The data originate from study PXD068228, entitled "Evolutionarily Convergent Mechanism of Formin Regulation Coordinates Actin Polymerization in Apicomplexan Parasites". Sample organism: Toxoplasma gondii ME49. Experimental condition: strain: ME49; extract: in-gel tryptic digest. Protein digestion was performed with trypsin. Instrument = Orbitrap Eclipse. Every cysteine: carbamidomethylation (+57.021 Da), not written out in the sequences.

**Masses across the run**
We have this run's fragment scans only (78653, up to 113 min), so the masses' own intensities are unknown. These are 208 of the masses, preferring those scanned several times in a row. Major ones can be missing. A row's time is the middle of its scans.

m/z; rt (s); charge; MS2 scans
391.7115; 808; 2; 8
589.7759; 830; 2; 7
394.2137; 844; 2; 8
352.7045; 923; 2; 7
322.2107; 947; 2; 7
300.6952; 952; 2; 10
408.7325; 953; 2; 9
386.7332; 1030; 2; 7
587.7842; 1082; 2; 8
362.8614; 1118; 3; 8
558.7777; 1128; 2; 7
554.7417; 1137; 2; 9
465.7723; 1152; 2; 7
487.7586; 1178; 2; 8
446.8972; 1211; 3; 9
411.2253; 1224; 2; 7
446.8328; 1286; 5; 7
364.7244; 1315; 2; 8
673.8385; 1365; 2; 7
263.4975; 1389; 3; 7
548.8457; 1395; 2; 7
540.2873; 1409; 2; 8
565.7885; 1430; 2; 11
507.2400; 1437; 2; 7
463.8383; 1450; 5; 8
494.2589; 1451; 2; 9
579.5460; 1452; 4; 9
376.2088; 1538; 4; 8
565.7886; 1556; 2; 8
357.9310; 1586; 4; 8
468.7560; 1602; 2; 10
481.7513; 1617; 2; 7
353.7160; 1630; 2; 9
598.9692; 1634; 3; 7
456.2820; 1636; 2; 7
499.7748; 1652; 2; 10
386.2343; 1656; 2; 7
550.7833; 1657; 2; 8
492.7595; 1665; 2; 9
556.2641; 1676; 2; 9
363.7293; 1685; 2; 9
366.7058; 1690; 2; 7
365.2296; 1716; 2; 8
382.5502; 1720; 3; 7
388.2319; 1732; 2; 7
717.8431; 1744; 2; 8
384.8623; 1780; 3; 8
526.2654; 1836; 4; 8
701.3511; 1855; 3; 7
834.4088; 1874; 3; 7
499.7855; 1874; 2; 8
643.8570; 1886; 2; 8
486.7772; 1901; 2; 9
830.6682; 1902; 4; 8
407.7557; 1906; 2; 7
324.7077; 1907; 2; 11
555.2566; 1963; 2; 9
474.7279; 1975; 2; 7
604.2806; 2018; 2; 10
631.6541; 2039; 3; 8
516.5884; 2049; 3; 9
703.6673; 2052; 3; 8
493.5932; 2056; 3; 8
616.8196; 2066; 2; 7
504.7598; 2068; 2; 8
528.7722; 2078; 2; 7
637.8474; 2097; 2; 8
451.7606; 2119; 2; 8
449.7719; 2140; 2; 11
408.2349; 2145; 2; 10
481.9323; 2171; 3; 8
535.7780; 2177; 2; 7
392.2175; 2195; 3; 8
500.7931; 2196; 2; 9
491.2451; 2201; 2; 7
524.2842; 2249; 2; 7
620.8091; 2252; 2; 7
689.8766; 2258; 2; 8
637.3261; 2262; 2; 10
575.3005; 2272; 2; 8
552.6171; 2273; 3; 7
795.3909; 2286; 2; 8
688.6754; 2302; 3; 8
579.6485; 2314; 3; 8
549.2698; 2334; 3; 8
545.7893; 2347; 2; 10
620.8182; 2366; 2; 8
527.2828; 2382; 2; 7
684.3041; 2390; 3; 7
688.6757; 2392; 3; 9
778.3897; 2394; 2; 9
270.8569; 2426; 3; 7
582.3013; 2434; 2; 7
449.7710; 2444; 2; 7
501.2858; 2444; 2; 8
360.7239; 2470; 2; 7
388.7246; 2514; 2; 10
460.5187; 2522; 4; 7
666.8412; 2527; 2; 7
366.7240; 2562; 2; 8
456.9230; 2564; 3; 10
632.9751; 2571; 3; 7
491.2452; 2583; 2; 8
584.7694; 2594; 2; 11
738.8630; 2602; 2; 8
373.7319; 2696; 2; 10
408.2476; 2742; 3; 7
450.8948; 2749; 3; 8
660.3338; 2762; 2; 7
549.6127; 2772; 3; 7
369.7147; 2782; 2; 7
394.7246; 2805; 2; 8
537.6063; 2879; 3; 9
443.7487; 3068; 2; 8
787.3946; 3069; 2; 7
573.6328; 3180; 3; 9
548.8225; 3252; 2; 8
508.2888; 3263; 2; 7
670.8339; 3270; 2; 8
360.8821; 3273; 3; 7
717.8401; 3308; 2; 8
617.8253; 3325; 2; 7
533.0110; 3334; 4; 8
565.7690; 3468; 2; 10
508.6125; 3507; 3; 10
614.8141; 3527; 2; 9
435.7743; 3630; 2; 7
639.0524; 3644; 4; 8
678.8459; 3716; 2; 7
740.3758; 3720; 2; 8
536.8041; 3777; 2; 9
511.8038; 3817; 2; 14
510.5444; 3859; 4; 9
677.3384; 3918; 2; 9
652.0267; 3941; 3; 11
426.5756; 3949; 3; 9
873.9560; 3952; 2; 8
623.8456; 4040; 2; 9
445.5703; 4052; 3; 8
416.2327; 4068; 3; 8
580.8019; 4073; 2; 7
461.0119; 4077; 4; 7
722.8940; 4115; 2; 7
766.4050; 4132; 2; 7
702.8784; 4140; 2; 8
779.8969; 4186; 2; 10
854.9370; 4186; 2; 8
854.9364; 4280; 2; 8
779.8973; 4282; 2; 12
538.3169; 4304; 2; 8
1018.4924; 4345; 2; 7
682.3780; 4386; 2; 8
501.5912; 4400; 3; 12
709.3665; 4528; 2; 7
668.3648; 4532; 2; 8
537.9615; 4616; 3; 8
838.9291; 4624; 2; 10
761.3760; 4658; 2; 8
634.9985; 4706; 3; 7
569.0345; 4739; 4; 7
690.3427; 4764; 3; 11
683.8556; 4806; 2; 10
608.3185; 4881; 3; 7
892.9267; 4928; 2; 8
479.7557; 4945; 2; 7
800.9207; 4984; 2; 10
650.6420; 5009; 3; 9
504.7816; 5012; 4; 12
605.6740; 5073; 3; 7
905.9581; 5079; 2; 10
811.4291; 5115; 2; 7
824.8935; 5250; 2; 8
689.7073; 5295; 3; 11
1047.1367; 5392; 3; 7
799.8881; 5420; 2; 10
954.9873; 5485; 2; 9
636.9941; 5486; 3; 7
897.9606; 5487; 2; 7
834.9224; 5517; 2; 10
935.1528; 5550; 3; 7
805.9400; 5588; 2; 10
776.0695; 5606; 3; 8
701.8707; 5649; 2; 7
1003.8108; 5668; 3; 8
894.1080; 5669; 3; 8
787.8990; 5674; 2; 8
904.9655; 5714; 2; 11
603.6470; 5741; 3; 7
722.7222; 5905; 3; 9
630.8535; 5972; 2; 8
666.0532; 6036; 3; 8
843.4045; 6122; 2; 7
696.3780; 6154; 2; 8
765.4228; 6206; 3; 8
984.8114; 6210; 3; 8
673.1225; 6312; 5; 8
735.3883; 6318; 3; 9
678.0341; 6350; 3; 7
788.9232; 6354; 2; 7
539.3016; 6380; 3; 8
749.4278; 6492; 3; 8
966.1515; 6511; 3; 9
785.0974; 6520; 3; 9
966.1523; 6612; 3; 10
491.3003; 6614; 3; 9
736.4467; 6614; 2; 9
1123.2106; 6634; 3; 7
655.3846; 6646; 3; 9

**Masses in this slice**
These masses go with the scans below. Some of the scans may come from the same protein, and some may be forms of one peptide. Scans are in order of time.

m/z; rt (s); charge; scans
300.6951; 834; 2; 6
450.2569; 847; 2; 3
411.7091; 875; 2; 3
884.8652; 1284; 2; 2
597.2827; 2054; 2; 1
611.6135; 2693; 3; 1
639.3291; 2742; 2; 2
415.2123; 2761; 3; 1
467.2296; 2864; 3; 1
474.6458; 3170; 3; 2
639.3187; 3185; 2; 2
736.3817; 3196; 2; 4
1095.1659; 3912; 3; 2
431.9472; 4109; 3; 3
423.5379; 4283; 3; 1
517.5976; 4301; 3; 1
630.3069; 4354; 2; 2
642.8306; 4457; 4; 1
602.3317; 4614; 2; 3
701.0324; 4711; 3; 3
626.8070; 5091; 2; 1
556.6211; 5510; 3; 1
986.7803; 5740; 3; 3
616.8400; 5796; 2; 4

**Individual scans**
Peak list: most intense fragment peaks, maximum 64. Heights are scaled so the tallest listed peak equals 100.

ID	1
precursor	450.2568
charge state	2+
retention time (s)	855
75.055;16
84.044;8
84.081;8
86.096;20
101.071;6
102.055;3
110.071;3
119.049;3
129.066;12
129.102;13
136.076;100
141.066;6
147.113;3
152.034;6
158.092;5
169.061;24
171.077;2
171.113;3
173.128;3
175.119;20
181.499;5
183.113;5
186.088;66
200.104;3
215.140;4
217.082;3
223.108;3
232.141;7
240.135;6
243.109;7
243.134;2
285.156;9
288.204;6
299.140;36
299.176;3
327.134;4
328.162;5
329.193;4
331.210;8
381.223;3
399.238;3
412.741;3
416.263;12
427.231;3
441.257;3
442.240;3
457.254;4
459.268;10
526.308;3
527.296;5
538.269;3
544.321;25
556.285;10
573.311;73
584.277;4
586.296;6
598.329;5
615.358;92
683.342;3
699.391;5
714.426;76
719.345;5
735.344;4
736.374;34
Ions assigned:
m/z 84.044: imm. Q-17
m/z 86.096: imm. L/I
m/z 101.071: imm. Q
m/z 158.092: a2
m/z 169.061: b2-17
m/z 171.113: int VA
m/z 175.119: y1
m/z 186.088: b2
m/z 200.104: int AQ
m/z 285.156: b3
m/z 288.204: y2
m/z 328.162: int AQQ
m/z 399.238: y3-17
m/z 416.263: y3
m/z 427.231: int QVAQ
m/z 526.308: y4-18
m/z 527.296: y4-17
m/z 544.321: y4
m/z 598.329: y5-17
m/z 615.358: y5
m/z 714.426: y6
Leading candidate: GQVAQQIR
Reliability: 99%
From: Uncharacterized protein (TGME49_256840, S8F3I2)

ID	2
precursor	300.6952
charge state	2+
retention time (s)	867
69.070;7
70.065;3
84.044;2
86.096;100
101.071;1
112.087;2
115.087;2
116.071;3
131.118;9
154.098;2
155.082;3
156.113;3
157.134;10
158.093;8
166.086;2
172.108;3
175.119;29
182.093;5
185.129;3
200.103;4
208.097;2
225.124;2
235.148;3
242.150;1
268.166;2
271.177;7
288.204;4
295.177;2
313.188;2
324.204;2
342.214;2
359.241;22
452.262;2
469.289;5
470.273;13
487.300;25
Ions assigned: none
Leading candidate: no peptide assigned

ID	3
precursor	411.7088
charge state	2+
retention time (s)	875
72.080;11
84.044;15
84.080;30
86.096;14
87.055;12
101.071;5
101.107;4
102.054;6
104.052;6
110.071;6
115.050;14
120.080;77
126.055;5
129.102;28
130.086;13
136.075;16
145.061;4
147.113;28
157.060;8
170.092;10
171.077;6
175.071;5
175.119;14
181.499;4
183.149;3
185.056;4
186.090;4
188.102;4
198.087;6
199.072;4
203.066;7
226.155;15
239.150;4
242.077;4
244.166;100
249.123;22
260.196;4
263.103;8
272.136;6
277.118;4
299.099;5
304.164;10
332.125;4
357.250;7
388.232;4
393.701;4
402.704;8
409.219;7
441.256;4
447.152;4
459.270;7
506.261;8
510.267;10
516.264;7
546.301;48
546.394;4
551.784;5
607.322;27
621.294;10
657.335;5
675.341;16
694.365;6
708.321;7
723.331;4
Ions assigned:
m/z 72.080: imm. V
m/z 84.044: imm. E-18
m/z 87.055: imm. N
m/z 102.054: imm. E
m/z 120.080: imm. F
m/z 175.119: y1
m/z 249.123: a2
m/z 272.136: y2-17
m/z 277.118: b2
m/z 388.232: y3
m/z 402.704: prec-18^2
m/z 441.256: y4-18
m/z 459.270: y4
m/z 546.301: y5
m/z 657.335: y6-18
m/z 675.341: y6
Leading candidate: FESAVNR
Reliability: 98%
From: Uncharacterized protein (TGME49_256840, S8F3I2)

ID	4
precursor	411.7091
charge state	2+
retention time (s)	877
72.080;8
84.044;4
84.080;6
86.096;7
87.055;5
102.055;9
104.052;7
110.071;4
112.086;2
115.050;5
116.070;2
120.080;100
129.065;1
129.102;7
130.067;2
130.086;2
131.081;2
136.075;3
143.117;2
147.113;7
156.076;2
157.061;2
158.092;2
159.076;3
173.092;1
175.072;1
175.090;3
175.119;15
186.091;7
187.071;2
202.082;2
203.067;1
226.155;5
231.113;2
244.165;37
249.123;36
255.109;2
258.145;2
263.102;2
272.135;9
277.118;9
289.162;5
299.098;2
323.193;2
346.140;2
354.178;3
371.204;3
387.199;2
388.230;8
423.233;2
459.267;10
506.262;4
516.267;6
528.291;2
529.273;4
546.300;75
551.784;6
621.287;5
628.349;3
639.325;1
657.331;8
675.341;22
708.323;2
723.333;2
The same precursor as scan 3 and at about the same time. Recurring here: that scan's b2, y1, y3, y4, y5 and y6.
Ions assigned:
m/z 72.080: imm. V
m/z 84.044: imm. E-18
m/z 87.055: imm. N
m/z 102.055: imm. E
m/z 112.086: imm. R-17
m/z 120.080: imm. F
m/z 131.081: int SA-28
m/z 158.092: y1-17
m/z 159.076: int SA
m/z 175.119: y1
m/z 249.123: a2
m/z 258.145: int SAV
m/z 272.135: y2-17
m/z 277.118: b2
m/z 289.162: y2
m/z 346.140: b3-18
m/z 371.204: y3-17
m/z 388.230: y3
m/z 459.267: y4
m/z 528.291: y5-18
m/z 529.273: y5-17
m/z 546.300: y5
m/z 657.331: y6-18
m/z 675.341: y6
Leading candidate: FESAVNR
Reliability: 99%
From: Uncharacterized protein (TGME49_256840, S8F3I2)
Probable second peptide in the scan: GGSDFDPK/2 at m/z 411.69, with b2 115.050, y1 147.113, b3 202.082, y2 244.165, y4 506.262, y5 621.287, y6 708.323

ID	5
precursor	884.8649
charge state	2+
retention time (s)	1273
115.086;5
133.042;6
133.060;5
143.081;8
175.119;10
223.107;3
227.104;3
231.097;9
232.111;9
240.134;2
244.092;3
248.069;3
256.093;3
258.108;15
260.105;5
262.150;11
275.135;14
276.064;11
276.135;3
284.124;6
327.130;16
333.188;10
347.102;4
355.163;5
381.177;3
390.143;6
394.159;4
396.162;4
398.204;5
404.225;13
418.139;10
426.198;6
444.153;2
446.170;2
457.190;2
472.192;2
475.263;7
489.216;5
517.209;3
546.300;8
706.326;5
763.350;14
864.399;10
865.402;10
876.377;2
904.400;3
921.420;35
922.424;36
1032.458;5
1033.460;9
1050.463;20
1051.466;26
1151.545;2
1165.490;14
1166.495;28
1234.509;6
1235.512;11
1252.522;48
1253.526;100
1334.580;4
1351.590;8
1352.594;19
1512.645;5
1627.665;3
Ions assigned:
m/z 115.086: a2
m/z 133.042: imm. C(cam)
m/z 143.081: b2
m/z 175.119: y1
m/z 232.111: int CV-28
m/z 248.069: int DC-28
m/z 258.108: b3
m/z 260.105: int CV
m/z 262.150: y2
m/z 276.064: int DC
m/z 333.188: y3
m/z 347.102: int ADC
m/z 390.143: a4
m/z 404.225: y4
m/z 418.139: b4
m/z 446.170: int ADCV
m/z 475.263: y5
m/z 489.216: a5
m/z 517.209: b5
m/z 546.300: y6
m/z 706.326: y7
m/z 763.350: y8
m/z 864.399: y9
m/z 865.402: y9 isotope
m/z 904.400: y10-17
m/z 921.420: y10
m/z 922.424: y10 isotope
m/z 1032.458: y11-18
m/z 1050.463: y11
m/z 1051.466: y11 isotope
m/z 1165.490: y12
m/z 1234.509: y13-18
m/z 1252.522: y13
m/z 1351.590: y14
Leading candidate: AADCVSDEGTGCAAAASR
Reliability: 99%
From: Uncharacterized protein (TGME49_256840, S8F3I2)

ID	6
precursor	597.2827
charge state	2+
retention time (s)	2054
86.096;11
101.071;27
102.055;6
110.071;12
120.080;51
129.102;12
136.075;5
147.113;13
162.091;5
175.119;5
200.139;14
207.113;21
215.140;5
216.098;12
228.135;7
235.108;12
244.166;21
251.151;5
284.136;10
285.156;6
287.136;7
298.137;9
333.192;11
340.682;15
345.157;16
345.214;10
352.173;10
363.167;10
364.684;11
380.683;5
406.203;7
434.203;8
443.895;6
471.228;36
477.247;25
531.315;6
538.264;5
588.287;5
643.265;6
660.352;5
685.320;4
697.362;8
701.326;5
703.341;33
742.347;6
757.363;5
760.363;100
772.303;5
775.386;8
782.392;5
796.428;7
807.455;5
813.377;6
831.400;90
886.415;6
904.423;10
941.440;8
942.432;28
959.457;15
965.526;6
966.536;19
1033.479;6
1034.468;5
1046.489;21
Ions assigned:
m/z 101.071: imm. Q
m/z 102.055: imm. E
m/z 120.080: imm. F
m/z 129.102: y1-18
m/z 147.113: y1
m/z 207.113: a2
m/z 216.098: int SQ
m/z 235.108: b2
m/z 287.136: int SQA
m/z 333.192: y2
m/z 345.157: b3-18
m/z 352.173: y6^2
m/z 363.167: b3
m/z 380.683: y7^2
m/z 434.203: b4
m/z 471.228: y9-18^2
m/z 477.247: y4
m/z 703.341: y6
m/z 742.347: y7-18
m/z 760.363: y7
m/z 831.400: y8
m/z 941.440: y9-18
m/z 942.432: y9-17
m/z 959.457: y9
m/z 1046.489: y10
Leading candidate: FSQAGPEGSWK
Reliability: 99%
From: Uncharacterized protein (TGME49_256840, S8F3I2)
Probable second peptide in the scan: HKDMMLEEDESVTPK/3 at m/z 596.94, with y2 244.166, y3 345.214, y5 531.315, b5 643.265, y6 660.352, y7 775.386, y8 904.423

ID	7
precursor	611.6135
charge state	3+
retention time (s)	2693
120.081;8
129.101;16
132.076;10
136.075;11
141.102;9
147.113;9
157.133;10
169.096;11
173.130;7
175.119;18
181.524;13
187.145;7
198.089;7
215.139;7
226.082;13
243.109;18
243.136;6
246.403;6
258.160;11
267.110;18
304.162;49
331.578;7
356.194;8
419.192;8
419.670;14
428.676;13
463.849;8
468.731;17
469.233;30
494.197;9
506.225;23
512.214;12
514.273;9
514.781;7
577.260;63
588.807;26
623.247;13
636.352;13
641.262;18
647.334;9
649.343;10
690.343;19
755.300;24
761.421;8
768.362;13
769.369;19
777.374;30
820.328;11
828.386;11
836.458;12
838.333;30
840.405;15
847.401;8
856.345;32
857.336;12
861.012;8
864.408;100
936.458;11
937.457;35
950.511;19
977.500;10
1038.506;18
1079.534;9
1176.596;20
Ions assigned:
m/z 175.119: y1
m/z 187.145: int TL-28
m/z 215.139: int TL
m/z 267.110: b2
m/z 304.162: y2
m/z 419.192: y3
m/z 419.670: b8-18^2
m/z 428.676: b8^2
m/z 494.197: b5-18
m/z 506.225: y4
m/z 512.214: b5
m/z 577.260: y5
m/z 623.247: b6-18
m/z 641.262: b6
m/z 690.343: y6
m/z 755.300: b7
m/z 777.374: y7
m/z 838.333: b8-18
m/z 856.345: b8
m/z 864.408: y8
m/z 977.500: y9
Leading candidate: EHSSAENTLSSLASDER
Reliability: 99%
From: Uncharacterized protein (TGME49_256840, S8F3I2)

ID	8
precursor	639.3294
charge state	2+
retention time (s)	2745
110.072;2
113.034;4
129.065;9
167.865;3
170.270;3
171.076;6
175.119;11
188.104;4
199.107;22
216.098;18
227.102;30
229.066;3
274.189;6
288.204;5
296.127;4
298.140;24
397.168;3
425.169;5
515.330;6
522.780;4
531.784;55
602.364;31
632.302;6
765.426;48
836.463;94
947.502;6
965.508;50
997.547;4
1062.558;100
Ions assigned:
m/z 175.119: y1
m/z 188.104: a2
m/z 199.107: int PE-28
m/z 216.098: b2
m/z 227.102: int PE
m/z 288.204: y2
m/z 296.127: b3-17
m/z 298.140: int PEA
m/z 425.169: b4-17
m/z 515.330: y4
m/z 522.780: y9-18^2
m/z 531.784: y9^2
m/z 602.364: y5
m/z 765.426: y6
m/z 836.463: y7
m/z 947.502: y8-18
m/z 965.508: y8
m/z 1062.558: y9
Leading candidate: TNPEAYSQVLR
Reliability: 99%
From: Uncharacterized protein (TGME49_256840, S8F3I2)

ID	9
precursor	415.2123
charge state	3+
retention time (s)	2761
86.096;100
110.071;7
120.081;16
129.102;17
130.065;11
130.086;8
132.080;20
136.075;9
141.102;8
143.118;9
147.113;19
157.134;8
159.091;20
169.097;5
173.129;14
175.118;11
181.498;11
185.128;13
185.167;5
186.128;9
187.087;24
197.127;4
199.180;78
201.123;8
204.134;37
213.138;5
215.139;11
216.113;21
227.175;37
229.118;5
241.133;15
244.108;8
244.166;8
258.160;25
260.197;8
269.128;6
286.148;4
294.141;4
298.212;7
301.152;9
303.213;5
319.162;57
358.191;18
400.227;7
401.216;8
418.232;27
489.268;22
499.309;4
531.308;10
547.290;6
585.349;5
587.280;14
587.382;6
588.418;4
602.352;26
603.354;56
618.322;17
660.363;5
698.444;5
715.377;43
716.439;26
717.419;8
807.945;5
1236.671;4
Ions assigned:
m/z 129.102: y1-18
m/z 130.086: y1-17
m/z 147.113: y1
m/z 159.091: imm. W
m/z 216.113: a2
m/z 244.108: b2
m/z 301.152: y5-17^2
m/z 303.213: y2
m/z 358.191: y6^2
m/z 400.227: y3-18
m/z 401.216: y3-17
m/z 547.290: y4
m/z 618.322: y5
m/z 715.377: y6
Leading candidate: GWWVPAEDRK
Reliability: 99%
From: Uncharacterized protein (TGME49_256840, S8F3I2)

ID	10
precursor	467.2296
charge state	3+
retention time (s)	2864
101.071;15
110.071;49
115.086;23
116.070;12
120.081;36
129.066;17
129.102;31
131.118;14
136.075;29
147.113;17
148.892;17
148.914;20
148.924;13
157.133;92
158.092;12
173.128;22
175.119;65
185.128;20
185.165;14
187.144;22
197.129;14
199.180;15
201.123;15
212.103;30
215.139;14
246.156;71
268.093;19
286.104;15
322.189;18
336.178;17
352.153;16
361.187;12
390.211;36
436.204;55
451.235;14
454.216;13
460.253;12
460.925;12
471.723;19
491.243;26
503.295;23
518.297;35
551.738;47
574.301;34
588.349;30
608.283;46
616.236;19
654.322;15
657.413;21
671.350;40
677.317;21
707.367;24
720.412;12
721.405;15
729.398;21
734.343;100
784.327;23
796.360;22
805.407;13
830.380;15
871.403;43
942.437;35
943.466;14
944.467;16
Ions assigned:
m/z 110.071: imm. H
m/z 157.133: a2
m/z 158.092: y1-17
m/z 175.119: y1
m/z 185.128: b2
m/z 436.204: y7^2
m/z 471.723: y8^2
m/z 491.243: y4
m/z 551.738: y9^2
m/z 608.283: y10^2
m/z 677.317: y5
m/z 734.343: y6
m/z 871.403: y7
m/z 942.437: y8
Leading candidate: AILCAHGWMANR
Reliability: 99%
From: Uncharacterized protein (TGME49_256840, S8F3I2)
Probable second peptide in the scan: SFDHEPALLGSAR/3 at m/z 467.24, with y2 246.156, y4 390.211, y5 503.295, b5 616.236, b7 784.327

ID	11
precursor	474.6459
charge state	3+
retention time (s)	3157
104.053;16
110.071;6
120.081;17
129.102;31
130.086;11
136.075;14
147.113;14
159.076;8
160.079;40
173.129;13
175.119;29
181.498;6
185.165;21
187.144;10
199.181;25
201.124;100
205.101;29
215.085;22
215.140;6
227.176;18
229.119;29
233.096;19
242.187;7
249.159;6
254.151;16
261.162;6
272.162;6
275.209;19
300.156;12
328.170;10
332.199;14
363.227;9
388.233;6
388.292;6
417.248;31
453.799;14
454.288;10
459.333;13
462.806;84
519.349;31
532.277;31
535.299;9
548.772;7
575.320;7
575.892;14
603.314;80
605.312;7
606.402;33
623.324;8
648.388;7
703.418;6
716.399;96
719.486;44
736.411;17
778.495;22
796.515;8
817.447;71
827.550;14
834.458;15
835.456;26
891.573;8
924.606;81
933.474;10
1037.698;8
Ions assigned:
m/z 129.102: y1-18
m/z 130.086: y1-17
m/z 147.113: y1
m/z 159.076: b2
m/z 254.151: b3-18
m/z 272.162: b3
m/z 275.209: y2
m/z 453.799: y8-18^2
m/z 454.288: y8-17^2
m/z 462.806: y8^2
m/z 519.349: y9^2
m/z 575.892: y10^2
m/z 827.550: y7
m/z 924.606: y8
m/z 1037.698: y9
Leading candidate: ASLLLPSLRPVKK
Reliability: 99%
From: Uncharacterized protein (TGME49_256840, S8F3I2)

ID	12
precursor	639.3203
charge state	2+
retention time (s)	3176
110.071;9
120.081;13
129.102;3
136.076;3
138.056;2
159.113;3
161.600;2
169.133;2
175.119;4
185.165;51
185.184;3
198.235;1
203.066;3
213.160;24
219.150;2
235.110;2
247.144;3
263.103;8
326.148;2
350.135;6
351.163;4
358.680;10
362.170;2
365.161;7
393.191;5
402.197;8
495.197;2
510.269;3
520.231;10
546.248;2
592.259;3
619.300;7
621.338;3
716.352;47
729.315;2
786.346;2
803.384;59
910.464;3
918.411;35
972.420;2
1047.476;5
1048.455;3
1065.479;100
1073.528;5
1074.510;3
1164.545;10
Ions assigned:
m/z 120.081: imm. F
m/z 175.119: y1
m/z 185.165: a2
m/z 203.066: int DS
m/z 213.160: b2
m/z 219.150: int VF-28
m/z 235.110: int FD-28
m/z 247.144: int VF
m/z 263.103: int FD
m/z 350.135: int FDS
m/z 358.680: y6^2
m/z 362.170: int VFD
m/z 393.191: y7-18^2
m/z 402.197: y7^2
m/z 520.231: y4
m/z 619.300: y5
m/z 716.352: y6
m/z 803.384: y7
m/z 918.411: y8
m/z 1047.476: y9-18
m/z 1048.455: y9-17
m/z 1065.479: y9
m/z 1164.545: y10
Leading candidate: IVFDSPVCNAR
Reliability: 99%
From: Uncharacterized protein (TGME49_256840, S8F3I2)

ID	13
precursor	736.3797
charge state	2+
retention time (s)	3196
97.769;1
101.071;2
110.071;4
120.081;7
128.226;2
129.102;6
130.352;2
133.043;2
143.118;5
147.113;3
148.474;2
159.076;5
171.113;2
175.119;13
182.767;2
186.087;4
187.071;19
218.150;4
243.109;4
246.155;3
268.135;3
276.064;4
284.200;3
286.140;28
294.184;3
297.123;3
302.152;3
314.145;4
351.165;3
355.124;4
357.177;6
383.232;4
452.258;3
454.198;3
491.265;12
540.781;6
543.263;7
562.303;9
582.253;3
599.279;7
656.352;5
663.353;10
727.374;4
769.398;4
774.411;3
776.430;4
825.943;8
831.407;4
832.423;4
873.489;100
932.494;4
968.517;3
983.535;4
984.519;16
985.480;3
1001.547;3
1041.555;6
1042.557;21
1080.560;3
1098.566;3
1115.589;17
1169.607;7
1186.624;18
Ions assigned:
m/z 101.071: imm. Q
m/z 129.102: y1-18
m/z 133.043: imm. C(cam)
m/z 143.118: int AV-28
m/z 147.113: y1
m/z 159.076: a2
m/z 171.113: int AV
m/z 186.087: int AN
m/z 187.071: b2
m/z 218.150: y2
m/z 243.109: int NQ
m/z 286.140: b3
m/z 314.145: int ANQ
m/z 357.177: b4
m/z 383.232: int PLTA
m/z 454.198: b5-17
m/z 491.265: y4
m/z 543.263: int PLTAC
m/z 562.303: y5
m/z 582.253: b6-17
m/z 599.279: b6
m/z 663.353: y6
m/z 727.374: prec-18^2
m/z 776.430: y7
m/z 873.489: y8
m/z 983.535: y9-18
m/z 984.519: y9-17
m/z 1001.547: y9
m/z 1098.566: y10-17
m/z 1115.589: y10
m/z 1169.607: y11-17
m/z 1186.624: y11
Leading candidate: DAVANQPLTACIAK
Reliability: 99%
From: Uncharacterized protein (TGME49_256840, S8F3I2)

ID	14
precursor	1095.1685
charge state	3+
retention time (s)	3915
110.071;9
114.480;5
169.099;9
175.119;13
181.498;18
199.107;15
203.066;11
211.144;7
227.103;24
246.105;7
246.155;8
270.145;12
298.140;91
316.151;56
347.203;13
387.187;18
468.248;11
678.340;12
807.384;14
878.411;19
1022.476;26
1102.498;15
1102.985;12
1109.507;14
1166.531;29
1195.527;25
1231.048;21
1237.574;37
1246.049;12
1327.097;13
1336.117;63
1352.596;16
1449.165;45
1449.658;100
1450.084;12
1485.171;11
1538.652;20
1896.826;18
Ions assigned:
m/z 110.071: imm. H
m/z 169.099: int AP
m/z 175.119: y1
m/z 199.107: int PE-28
m/z 203.066: b2
m/z 211.144: int PL
m/z 227.103: int PE
m/z 246.155: y2
m/z 298.140: b3-18
m/z 316.151: b3
m/z 347.203: y3
m/z 387.187: b4
m/z 468.248: int PLAAD
m/z 678.340: y6
m/z 807.384: y7
m/z 878.411: y8
m/z 1022.476: y10
m/z 1102.498: y22^2
m/z 1109.507: y11
m/z 1166.531: y12
m/z 1195.527: y24^2
m/z 1231.048: y25^2
m/z 1237.574: y13
m/z 1327.097: y27-18^2
m/z 1336.117: y27^2
m/z 1352.596: y14
m/z 1449.165: y29^2
m/z 1449.658: y29^2 isotope
m/z 1538.652: y16
m/z 1896.826: y19
Leading candidate: DSLAPEPLAADGLHTQEGEDAGSGSAETTETAR
Reliability: 99%
From: Uncharacterized protein (TGME49_256840, S8F3I2)

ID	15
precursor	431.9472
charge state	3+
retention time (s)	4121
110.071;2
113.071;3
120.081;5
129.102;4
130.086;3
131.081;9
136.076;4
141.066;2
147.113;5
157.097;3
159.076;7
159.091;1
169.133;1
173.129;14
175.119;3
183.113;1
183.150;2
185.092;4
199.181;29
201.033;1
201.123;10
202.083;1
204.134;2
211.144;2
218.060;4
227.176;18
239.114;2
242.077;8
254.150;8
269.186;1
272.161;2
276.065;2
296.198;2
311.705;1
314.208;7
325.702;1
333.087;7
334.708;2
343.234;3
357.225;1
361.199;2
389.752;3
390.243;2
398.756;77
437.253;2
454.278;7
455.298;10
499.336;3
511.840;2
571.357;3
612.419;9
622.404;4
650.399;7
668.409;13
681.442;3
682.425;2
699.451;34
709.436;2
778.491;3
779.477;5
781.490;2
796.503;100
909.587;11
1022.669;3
Compared with scan 11, this peptide measures about 128.10 Da lighter. Shared peaks include that scan's b2, b3 and y1. Moved by the same mass, divided by the ion's charge: that scan's y7 to 699.451 (y6 here), y8 to 796.503 (y7 here), y8^2 to 398.756 (y7^2 here), y9 to 909.587 (y8 here), y9^2 to 455.298 (y8^2 here).
Ions assigned:
m/z 129.102: y1-18
m/z 130.086: y1-17
m/z 131.081: a2
m/z 141.066: b2-18
m/z 147.113: y1
m/z 157.097: int PS-28
m/z 159.076: b2
m/z 173.129: int SL-28
m/z 183.113: int SL-18
m/z 183.150: int LP-28
m/z 185.092: int PS
m/z 199.181: int LL-28
m/z 201.123: int SL
m/z 211.144: int LP
m/z 227.176: int LL
m/z 254.150: b3-18
m/z 272.161: b3
m/z 296.198: int SLL-18
m/z 314.208: int SLL
m/z 343.234: y3
m/z 357.225: int SLR
m/z 389.752: y7-18^2
m/z 390.243: y7-17^2
m/z 398.756: y7^2
m/z 454.278: int PSLR
m/z 455.298: y8^2
m/z 499.336: y4
m/z 511.840: y9^2
m/z 612.419: y5
m/z 650.399: int PSLRPV
m/z 681.442: y6-18
m/z 699.451: y6
m/z 778.491: y7-18
m/z 779.477: y7-17
m/z 796.503: y7
m/z 909.587: y8
m/z 1022.669: y9
Leading candidate: ASLLLPSLRPVK
Reliability: 99%
From: Uncharacterized protein (TGME49_256840, S8F3I2)

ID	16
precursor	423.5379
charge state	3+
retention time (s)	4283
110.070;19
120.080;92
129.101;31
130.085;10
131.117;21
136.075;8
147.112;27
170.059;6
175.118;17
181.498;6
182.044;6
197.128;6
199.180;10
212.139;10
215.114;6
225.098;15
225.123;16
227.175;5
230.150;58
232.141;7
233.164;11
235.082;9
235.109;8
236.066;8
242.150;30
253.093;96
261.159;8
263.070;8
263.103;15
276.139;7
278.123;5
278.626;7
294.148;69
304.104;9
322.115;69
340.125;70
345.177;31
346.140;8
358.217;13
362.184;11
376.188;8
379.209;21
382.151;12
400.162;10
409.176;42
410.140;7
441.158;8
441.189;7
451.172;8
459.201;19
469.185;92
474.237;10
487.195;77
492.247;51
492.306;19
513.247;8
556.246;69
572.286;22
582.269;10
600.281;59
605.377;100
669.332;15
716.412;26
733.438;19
Ions assigned:
m/z 110.070: imm. H
m/z 120.080: imm. F
m/z 129.101: y1-18
m/z 130.085: y1-17
m/z 147.112: y1
m/z 199.180: int LL-28
m/z 225.098: a2
m/z 227.175: int LL
m/z 230.150: y2-64
m/z 233.164: int FL-28
m/z 235.082: b2-18
m/z 235.109: int SF
m/z 253.093: b2
m/z 261.159: int FL
m/z 263.070: int DM(ox)
m/z 263.103: int FD
m/z 276.139: y2-18
m/z 278.626: y4^2
m/z 294.148: y2
m/z 322.115: b3-18
m/z 340.125: b3
m/z 345.177: y3-64
m/z 376.188: int LFD
m/z 409.176: y3
m/z 410.140: int FDM(ox)
m/z 459.201: a4
m/z 469.185: b4-18
m/z 487.195: b4
m/z 492.247: y4-64
m/z 556.246: y4
m/z 572.286: a5
m/z 582.269: b5-18
m/z 600.281: b5
m/z 669.332: y5
Leading candidate: DHSFLLFDM(ox)K
Reliability: 99%
From: Uncharacterized protein (TGME49_256840, S8F3I2)

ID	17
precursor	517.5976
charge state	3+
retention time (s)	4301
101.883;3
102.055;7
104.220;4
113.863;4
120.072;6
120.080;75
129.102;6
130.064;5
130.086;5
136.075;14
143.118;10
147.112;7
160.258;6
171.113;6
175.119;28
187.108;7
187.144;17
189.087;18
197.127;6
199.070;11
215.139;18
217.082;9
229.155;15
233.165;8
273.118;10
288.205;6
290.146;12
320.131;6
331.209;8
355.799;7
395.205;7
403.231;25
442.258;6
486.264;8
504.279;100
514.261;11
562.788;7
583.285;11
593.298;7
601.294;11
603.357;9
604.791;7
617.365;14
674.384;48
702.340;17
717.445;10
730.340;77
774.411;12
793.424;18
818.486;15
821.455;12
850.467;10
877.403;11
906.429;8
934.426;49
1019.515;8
Ions assigned:
m/z 102.055: imm. E
m/z 120.080: imm. F
m/z 143.118: int GI-28
m/z 171.113: int GI
m/z 175.119: y1
m/z 187.144: int IT-28
m/z 189.087: int ES-28
m/z 197.127: int IT-18
m/z 199.070: int ES-18
m/z 215.139: int IT
m/z 217.082: int ES
m/z 273.118: y2-17
m/z 290.146: y2
m/z 403.231: y3
m/z 486.264: y4-18
m/z 504.279: y4
m/z 514.261: b4
m/z 583.285: b5-18
m/z 601.294: b5
m/z 617.365: y5
m/z 674.384: y6
m/z 702.340: a6
m/z 730.340: b6
m/z 821.455: y7
m/z 877.403: b7
m/z 906.429: a8
m/z 934.426: b8
m/z 1019.515: y9-18
Leading candidate: DRLESEFGITIDR
Reliability: 99%
From: Uncharacterized protein (TGME49_256840, S8F3I2)

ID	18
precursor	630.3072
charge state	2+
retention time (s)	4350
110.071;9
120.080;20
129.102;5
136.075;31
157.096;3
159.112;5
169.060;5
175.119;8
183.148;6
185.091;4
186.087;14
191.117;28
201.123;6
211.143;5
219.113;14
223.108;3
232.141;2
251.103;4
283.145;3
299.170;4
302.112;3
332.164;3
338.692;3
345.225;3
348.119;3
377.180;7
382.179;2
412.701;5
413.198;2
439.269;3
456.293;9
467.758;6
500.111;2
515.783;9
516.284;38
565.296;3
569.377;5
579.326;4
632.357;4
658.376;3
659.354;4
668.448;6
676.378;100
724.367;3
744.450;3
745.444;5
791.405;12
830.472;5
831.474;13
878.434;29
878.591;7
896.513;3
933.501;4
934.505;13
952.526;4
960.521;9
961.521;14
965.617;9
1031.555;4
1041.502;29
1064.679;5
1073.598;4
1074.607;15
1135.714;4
Ions assigned:
m/z 120.080: imm. F
m/z 136.075: imm. Y
m/z 157.096: int PS-28
m/z 175.119: y1
m/z 185.091: int PS
m/z 191.117: a2
m/z 219.113: b2
m/z 223.108: int YS-28
m/z 232.141: y2
m/z 251.103: int YS
m/z 338.692: y6^2
m/z 345.225: y3
m/z 382.179: b3
m/z 579.326: y5
m/z 659.354: y6-17
m/z 676.378: y6
m/z 791.405: y7
m/z 878.434: y8
m/z 1041.502: y9
Leading candidate: AFYSDPSFLGR
Reliability: 99%
From: Uncharacterized protein (TGME49_256840, S8F3I2)

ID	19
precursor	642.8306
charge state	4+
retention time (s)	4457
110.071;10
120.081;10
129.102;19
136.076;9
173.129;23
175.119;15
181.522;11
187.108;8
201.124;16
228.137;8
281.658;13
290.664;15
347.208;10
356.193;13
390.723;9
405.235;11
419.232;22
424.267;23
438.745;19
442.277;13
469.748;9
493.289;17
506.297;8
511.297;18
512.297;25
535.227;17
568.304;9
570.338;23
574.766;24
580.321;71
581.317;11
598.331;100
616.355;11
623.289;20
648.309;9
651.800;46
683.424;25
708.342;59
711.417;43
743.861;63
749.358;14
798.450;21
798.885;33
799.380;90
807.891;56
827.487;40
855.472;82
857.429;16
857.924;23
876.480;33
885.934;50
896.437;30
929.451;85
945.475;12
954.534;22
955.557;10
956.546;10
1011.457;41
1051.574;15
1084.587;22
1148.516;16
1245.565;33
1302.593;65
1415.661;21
Ions assigned:
m/z 110.071: imm. H
m/z 120.081: imm. F
m/z 173.129: int SL-28
m/z 175.119: y1
m/z 187.108: int VS
m/z 201.124: int SL
m/z 290.664: b6-18^2
m/z 347.208: b7-18^2
m/z 356.193: int GVQA
m/z 390.723: b8-18^2
m/z 419.232: b9-18^2
m/z 424.267: b4
m/z 493.289: b5-18
m/z 511.297: b5
m/z 535.227: y4
m/z 570.338: a6
m/z 574.766: y9^2
m/z 580.321: b6-18
m/z 598.331: b6
m/z 623.289: y10^2
m/z 648.309: y5
m/z 651.800: y11^2
m/z 683.424: a7
m/z 708.342: y12^2
m/z 711.417: b7
m/z 743.861: y13^2
m/z 749.358: y6
m/z 798.450: b8
m/z 798.885: y14-18^2
m/z 799.380: y14-17^2
m/z 807.891: y14^2
m/z 855.472: b9
m/z 857.429: y15^2
m/z 857.924: y15^2 isotope
m/z 885.934: y16^2
m/z 896.437: y7
m/z 929.451: y17^2
m/z 954.534: b10
m/z 1011.457: y8
m/z 1148.516: y9
m/z 1245.565: y10
m/z 1302.593: y11
m/z 1415.661: y12
Leading candidate: RAPVSSLSGVQALGPHDFTLCAER
Reliability: 99%
From: Uncharacterized protein (TGME49_256840, S8F3I2)

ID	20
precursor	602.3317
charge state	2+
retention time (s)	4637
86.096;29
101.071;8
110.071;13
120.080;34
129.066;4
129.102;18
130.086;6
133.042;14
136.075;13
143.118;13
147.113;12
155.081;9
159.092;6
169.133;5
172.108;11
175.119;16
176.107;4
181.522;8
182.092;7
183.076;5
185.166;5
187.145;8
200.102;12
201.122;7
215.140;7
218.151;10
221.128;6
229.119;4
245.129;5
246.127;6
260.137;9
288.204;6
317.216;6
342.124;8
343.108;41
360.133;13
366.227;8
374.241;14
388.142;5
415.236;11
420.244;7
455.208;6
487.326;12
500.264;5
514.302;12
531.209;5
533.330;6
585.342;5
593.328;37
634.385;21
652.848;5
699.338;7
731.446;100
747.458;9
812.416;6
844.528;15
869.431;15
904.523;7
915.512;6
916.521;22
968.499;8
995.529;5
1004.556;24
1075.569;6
Ions assigned:
m/z 86.096: imm. L/I
m/z 101.071: a1
m/z 120.080: imm. F
m/z 129.102: y1-18
m/z 130.086: y1-17
m/z 133.042: imm. C(cam)
m/z 147.113: y1
m/z 172.108: a2
m/z 182.092: b2-18
m/z 183.076: b2-17
m/z 200.102: b2
m/z 201.122: y2-17
m/z 218.151: y2
m/z 245.129: int PF
m/z 317.216: y3
m/z 342.124: b3-18
m/z 343.108: b3-17
m/z 360.133: b3
m/z 366.227: y7^2
m/z 374.241: y4
m/z 415.236: int PFLG
m/z 455.208: b4-18
m/z 487.326: y5
m/z 514.302: int PFLGV
m/z 585.342: int PFLGVA
m/z 593.328: prec-18^2
m/z 634.385: y6
m/z 699.338: b6-18
m/z 731.446: y7
m/z 812.416: b7-18
m/z 844.528: y8
m/z 869.431: b8-18
m/z 968.499: b9-18
m/z 1004.556: y9
Leading candidate: QACLPFLGVAK
Reliability: 99%
From: Uncharacterized protein (TGME49_256840, S8F3I2)

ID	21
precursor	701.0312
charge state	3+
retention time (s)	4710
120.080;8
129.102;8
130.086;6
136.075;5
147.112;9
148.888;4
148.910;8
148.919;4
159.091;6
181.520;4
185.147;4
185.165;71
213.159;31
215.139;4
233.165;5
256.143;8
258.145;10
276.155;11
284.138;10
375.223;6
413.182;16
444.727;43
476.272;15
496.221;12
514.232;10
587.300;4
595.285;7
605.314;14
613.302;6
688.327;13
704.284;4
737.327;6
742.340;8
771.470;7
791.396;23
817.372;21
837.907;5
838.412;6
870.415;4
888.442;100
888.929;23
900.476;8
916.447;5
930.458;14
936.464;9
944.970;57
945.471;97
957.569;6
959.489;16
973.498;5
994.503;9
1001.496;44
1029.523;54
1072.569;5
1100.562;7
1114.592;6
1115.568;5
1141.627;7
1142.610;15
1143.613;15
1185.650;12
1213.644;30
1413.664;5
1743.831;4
Ions assigned:
m/z 129.102: y1-18
m/z 130.086: y1-17
m/z 147.112: y1
m/z 159.091: imm. W
m/z 185.165: a2
m/z 213.159: b2
m/z 215.139: int LT
m/z 256.143: int PW-28
m/z 258.145: y2-18
m/z 276.155: y2
m/z 284.138: int PW
m/z 375.223: y3
m/z 413.182: int PWE
m/z 444.727: y7^2
m/z 476.272: y4
m/z 514.232: int PWET
m/z 587.300: y5-18
m/z 605.314: y5
m/z 613.302: int PWETV
m/z 742.340: int PWETVE
m/z 791.396: y6
m/z 837.907: y14^2
m/z 838.412: y14^2 isotope
m/z 888.442: y7
m/z 900.476: b8
m/z 936.464: y16-17^2
m/z 944.970: y16^2
m/z 945.471: y16^2 isotope
m/z 959.489: y8
m/z 994.503: y17^2
m/z 1029.523: b9
m/z 1072.569: y9
m/z 1142.610: b10
m/z 1143.613: b10 isotope
m/z 1185.650: a11
m/z 1213.644: b11
m/z 1413.664: y12-18
Leading candidate: LVLTSRDDELAPWETVEK
Reliability: 99%
From: Uncharacterized protein (TGME49_256840, S8F3I2)

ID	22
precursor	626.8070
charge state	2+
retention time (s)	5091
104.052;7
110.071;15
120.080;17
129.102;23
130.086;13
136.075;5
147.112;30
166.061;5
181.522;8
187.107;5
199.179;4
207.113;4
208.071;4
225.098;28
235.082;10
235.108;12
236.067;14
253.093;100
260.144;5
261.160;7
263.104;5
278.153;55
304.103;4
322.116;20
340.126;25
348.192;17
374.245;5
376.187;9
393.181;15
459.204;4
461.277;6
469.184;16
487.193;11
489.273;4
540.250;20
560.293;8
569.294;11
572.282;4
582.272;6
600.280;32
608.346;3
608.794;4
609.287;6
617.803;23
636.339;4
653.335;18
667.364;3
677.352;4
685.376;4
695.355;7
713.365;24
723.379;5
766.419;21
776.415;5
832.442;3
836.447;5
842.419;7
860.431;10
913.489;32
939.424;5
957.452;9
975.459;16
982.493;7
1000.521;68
Compared with scan 16, this peptide measures about 15.99 Da lighter. Shared peaks include that scan's b2, b3, b4, b5 and y1. Shifted by that mass: scan 16's y2 to 278.153, y3 to 393.181, y4 to 540.250, y5 to 653.335.
Ions assigned:
m/z 104.052: imm. M
m/z 110.071: imm. H
m/z 120.080: imm. F
m/z 129.102: y1-18
m/z 130.086: y1-17
m/z 147.112: y1
m/z 207.113: int SF-28
m/z 225.098: a2
m/z 235.082: b2-18
m/z 235.108: int SF
m/z 253.093: b2
m/z 260.144: y2-18
m/z 261.160: int FL
m/z 263.104: int FD
m/z 278.153: y2
m/z 322.116: b3-18
m/z 340.126: b3
m/z 348.192: int SFL
m/z 374.245: int FLL
m/z 376.187: int LFD
m/z 393.181: y3
m/z 461.277: int SFLL
m/z 469.184: b4-18
m/z 487.193: b4
m/z 489.273: int LLFD
m/z 540.250: y4
m/z 560.293: y9-18^2
m/z 569.294: y9^2
m/z 572.282: a5
m/z 582.272: b5-18
m/z 600.280: b5
m/z 617.803: prec-18^2
m/z 653.335: y5
m/z 695.355: b6-18
m/z 713.365: b6
m/z 766.419: y6
m/z 832.442: a7
m/z 842.419: b7-18
m/z 860.431: b7
m/z 913.489: y7
m/z 957.452: b8-18
m/z 975.459: b8
m/z 1000.521: y8
Leading candidate: DHSFLLFDMK
Reliability: 99%
From: Uncharacterized protein (TGME49_256840, S8F3I2)

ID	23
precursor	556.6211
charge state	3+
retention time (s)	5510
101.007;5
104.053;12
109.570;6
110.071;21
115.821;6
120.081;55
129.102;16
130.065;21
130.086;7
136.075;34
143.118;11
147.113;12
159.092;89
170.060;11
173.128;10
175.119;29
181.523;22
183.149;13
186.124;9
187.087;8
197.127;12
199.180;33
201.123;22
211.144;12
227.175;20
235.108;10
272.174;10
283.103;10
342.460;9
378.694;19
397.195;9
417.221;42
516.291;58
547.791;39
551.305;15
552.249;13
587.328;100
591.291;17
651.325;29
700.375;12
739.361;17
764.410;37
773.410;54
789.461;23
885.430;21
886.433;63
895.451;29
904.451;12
Ions assigned:
m/z 104.053: imm. M
m/z 110.071: imm. H
m/z 159.092: imm. W
m/z 175.119: y1
m/z 272.174: a2
m/z 378.694: y6-17^2
m/z 417.221: y3
m/z 516.291: y4
m/z 552.249: b4
m/z 587.328: y5
m/z 651.325: b5
m/z 764.410: b6
m/z 773.410: y6
m/z 895.451: b7
m/z 904.451: y7
Leading candidate: WLHDVLMWAVNQR
Reliability: 99%
From: Uncharacterized protein (TGME49_256840, S8F3I2)

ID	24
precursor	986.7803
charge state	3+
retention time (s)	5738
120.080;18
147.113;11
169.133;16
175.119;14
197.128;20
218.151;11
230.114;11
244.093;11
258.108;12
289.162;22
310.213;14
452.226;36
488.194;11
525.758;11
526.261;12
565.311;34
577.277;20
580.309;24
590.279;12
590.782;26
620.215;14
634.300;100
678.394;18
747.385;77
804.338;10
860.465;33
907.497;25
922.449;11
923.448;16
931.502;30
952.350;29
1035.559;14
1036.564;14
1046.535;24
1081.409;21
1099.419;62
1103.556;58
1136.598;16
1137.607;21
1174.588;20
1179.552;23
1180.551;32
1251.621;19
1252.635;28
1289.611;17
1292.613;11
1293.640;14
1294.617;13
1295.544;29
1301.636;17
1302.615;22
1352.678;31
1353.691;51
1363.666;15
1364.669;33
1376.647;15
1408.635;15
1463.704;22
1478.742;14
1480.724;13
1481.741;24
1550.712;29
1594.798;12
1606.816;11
Ions assigned:
m/z 120.080: imm. F
m/z 147.113: y1
m/z 169.133: int PV-28
m/z 197.128: int PV
m/z 218.151: y2
m/z 230.114: a3
m/z 244.093: int DAG
m/z 258.108: b3
m/z 310.213: int PVI
m/z 577.277: y5
m/z 634.300: y6
m/z 747.385: y7
m/z 860.465: y8
m/z 931.502: y9
m/z 952.350: b10
m/z 1046.535: y10
m/z 1081.409: b11-18
m/z 1099.419: b11
m/z 1103.556: y11
m/z 1174.588: y12
m/z 1289.611: y13
m/z 1295.544: b13
m/z 1376.647: y14
m/z 1408.635: b14
m/z 1463.704: y15
m/z 1550.712: y16
Leading candidate: GEAGGFCSDAFPVISSSDAGDALLGCQAAK
Reliability: 99%
From: Uncharacterized protein (TGME49_256840, S8F3I2)
Probable second peptide in the scan: DLLHTPNMQELALQTDTQTQILYNR/3 at m/z 986.17, with y1 175.119, y2 289.162, y3 452.226, y4 565.311, b5 580.309, y5 678.394, y7 907.497, b8 922.449, y8 1035.559, b10 1179.552, y11 1352.678, b12 1363.666

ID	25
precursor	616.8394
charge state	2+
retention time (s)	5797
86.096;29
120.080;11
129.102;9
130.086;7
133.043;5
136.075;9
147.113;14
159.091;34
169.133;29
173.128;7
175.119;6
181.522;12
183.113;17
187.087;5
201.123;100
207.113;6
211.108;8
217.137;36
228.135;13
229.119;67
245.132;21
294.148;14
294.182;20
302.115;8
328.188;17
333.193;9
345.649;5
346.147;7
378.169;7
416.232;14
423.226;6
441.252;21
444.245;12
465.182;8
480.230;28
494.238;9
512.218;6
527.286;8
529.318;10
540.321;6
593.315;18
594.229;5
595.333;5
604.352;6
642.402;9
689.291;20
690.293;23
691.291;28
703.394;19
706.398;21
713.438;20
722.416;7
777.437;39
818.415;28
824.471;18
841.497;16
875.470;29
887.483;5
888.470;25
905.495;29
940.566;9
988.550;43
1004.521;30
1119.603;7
Ions assigned:
m/z 86.096: imm. L/I
m/z 129.102: y1-18
m/z 130.086: y1-17
m/z 147.113: y1
m/z 159.091: imm. W
m/z 201.123: a2
m/z 211.108: b2-18
m/z 228.135: int VQ
m/z 229.119: b2
m/z 294.148: y2
m/z 328.188: b3
m/z 416.232: y3-64
m/z 480.230: y3
m/z 527.286: b5
m/z 529.318: y4-64
m/z 593.315: y4
m/z 642.402: y5-64
m/z 706.398: y5
m/z 713.438: y6-64
m/z 777.437: y6
m/z 841.497: y7-64
m/z 888.470: y7-17
m/z 905.495: y7
m/z 940.566: y8-64
Leading candidate: DLVQALLWM(ox)K
Reliability: 99%
From: Uncharacterized protein (TGME49_256840, S8F3I2)

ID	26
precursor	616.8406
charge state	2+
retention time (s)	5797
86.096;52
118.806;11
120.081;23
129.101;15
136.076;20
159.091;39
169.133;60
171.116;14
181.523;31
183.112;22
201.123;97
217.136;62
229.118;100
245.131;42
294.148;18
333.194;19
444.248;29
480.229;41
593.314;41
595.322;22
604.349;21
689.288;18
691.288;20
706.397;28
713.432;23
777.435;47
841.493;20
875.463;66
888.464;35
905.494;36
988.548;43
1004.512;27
The same precursor as scan 25 and at about the same time. The peaks in common include that scan's b2, y2, y3, y4, y5, y6 and y7.
Ions assigned:
m/z 86.096: imm. L/I
m/z 129.101: y1-18
m/z 159.091: imm. W
m/z 201.123: a2
m/z 229.118: b2
m/z 294.148: y2
m/z 480.229: y3
m/z 593.314: y4
m/z 706.397: y5
m/z 713.432: y6-64
m/z 777.435: y6
m/z 841.493: y7-64
m/z 888.464: y7-17
m/z 905.494: y7
Leading candidate: DLVQALLWM(ox)K
Reliability: 99%
From: Uncharacterized protein (TGME49_256840, S8F3I2)

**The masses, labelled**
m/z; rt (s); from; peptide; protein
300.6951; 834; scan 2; unknown; -
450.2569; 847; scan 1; GQVAQQIR; Uncharacterized protein (S8F3I2)
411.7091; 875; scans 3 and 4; FESAVNR; Uncharacterized protein (S8F3I2)
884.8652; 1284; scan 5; AADCVSDEGTGCAAAASR; Uncharacterized protein (S8F3I2)
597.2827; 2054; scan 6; FSQAGPEGSWK; Uncharacterized protein (S8F3I2)
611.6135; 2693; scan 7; EHSSAENTLSSLASDER; Uncharacterized protein (S8F3I2)
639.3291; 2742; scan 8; TNPEAYSQVLR; Uncharacterized protein (S8F3I2)
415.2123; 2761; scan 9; GWWVPAEDRK; Uncharacterized protein (S8F3I2)
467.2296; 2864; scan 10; AILCAHGWMANR; Uncharacterized protein (S8F3I2)
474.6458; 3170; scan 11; ASLLLPSLRPVKK; Uncharacterized protein (S8F3I2)
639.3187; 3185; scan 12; IVFDSPVCNAR; Uncharacterized protein (S8F3I2)
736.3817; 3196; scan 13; DAVANQPLTACIAK; Uncharacterized protein (S8F3I2)
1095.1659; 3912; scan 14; DSLAPEPLAADGLHTQEGEDAGSGSAETTETAR; Uncharacterized protein (S8F3I2)
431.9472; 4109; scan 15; ASLLLPSLRPVK; Uncharacterized protein (S8F3I2)
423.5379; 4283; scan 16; DHSFLLFDM(ox)K; Uncharacterized protein (S8F3I2)
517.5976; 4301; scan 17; DRLESEFGITIDR; Uncharacterized protein (S8F3I2)
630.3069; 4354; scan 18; AFYSDPSFLGR; Uncharacterized protein (S8F3I2)
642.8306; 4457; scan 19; RAPVSSLSGVQALGPHDFTLCAER; Uncharacterized protein (S8F3I2)
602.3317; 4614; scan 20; QACLPFLGVAK; Uncharacterized protein (S8F3I2)
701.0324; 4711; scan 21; LVLTSRDDELAPWETVEK; Uncharacterized protein (S8F3I2)
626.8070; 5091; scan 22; DHSFLLFDMK; Uncharacterized protein (S8F3I2)
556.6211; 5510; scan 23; WLHDVLMWAVNQR; Uncharacterized protein (S8F3I2)
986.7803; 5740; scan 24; GEAGGFCSDAFPVISSSDAGDALLGCQAAK; Uncharacterized protein (S8F3I2)
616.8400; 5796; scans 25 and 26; DLVQALLWM(ox)K; Uncharacterized protein (S8F3I2)

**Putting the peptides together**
- Scans 1, 3, 4, 5, 6, 7, 8, 9, 10, 11, 12, 13, 14, 15, 16, 17, 18, 19, 20, 21, 22, 23, 24, 25 and 26: 22 peptides of Uncharacterized protein (TGME49_256840, S8F3I2). These scans cover residues 191-201, 213-220, 267-273, 328-377, 401-410, 414-436, 443-452, 460-517, 546-583, 587-599, 609-639, 667-688 and 697-720 of its 764 residues.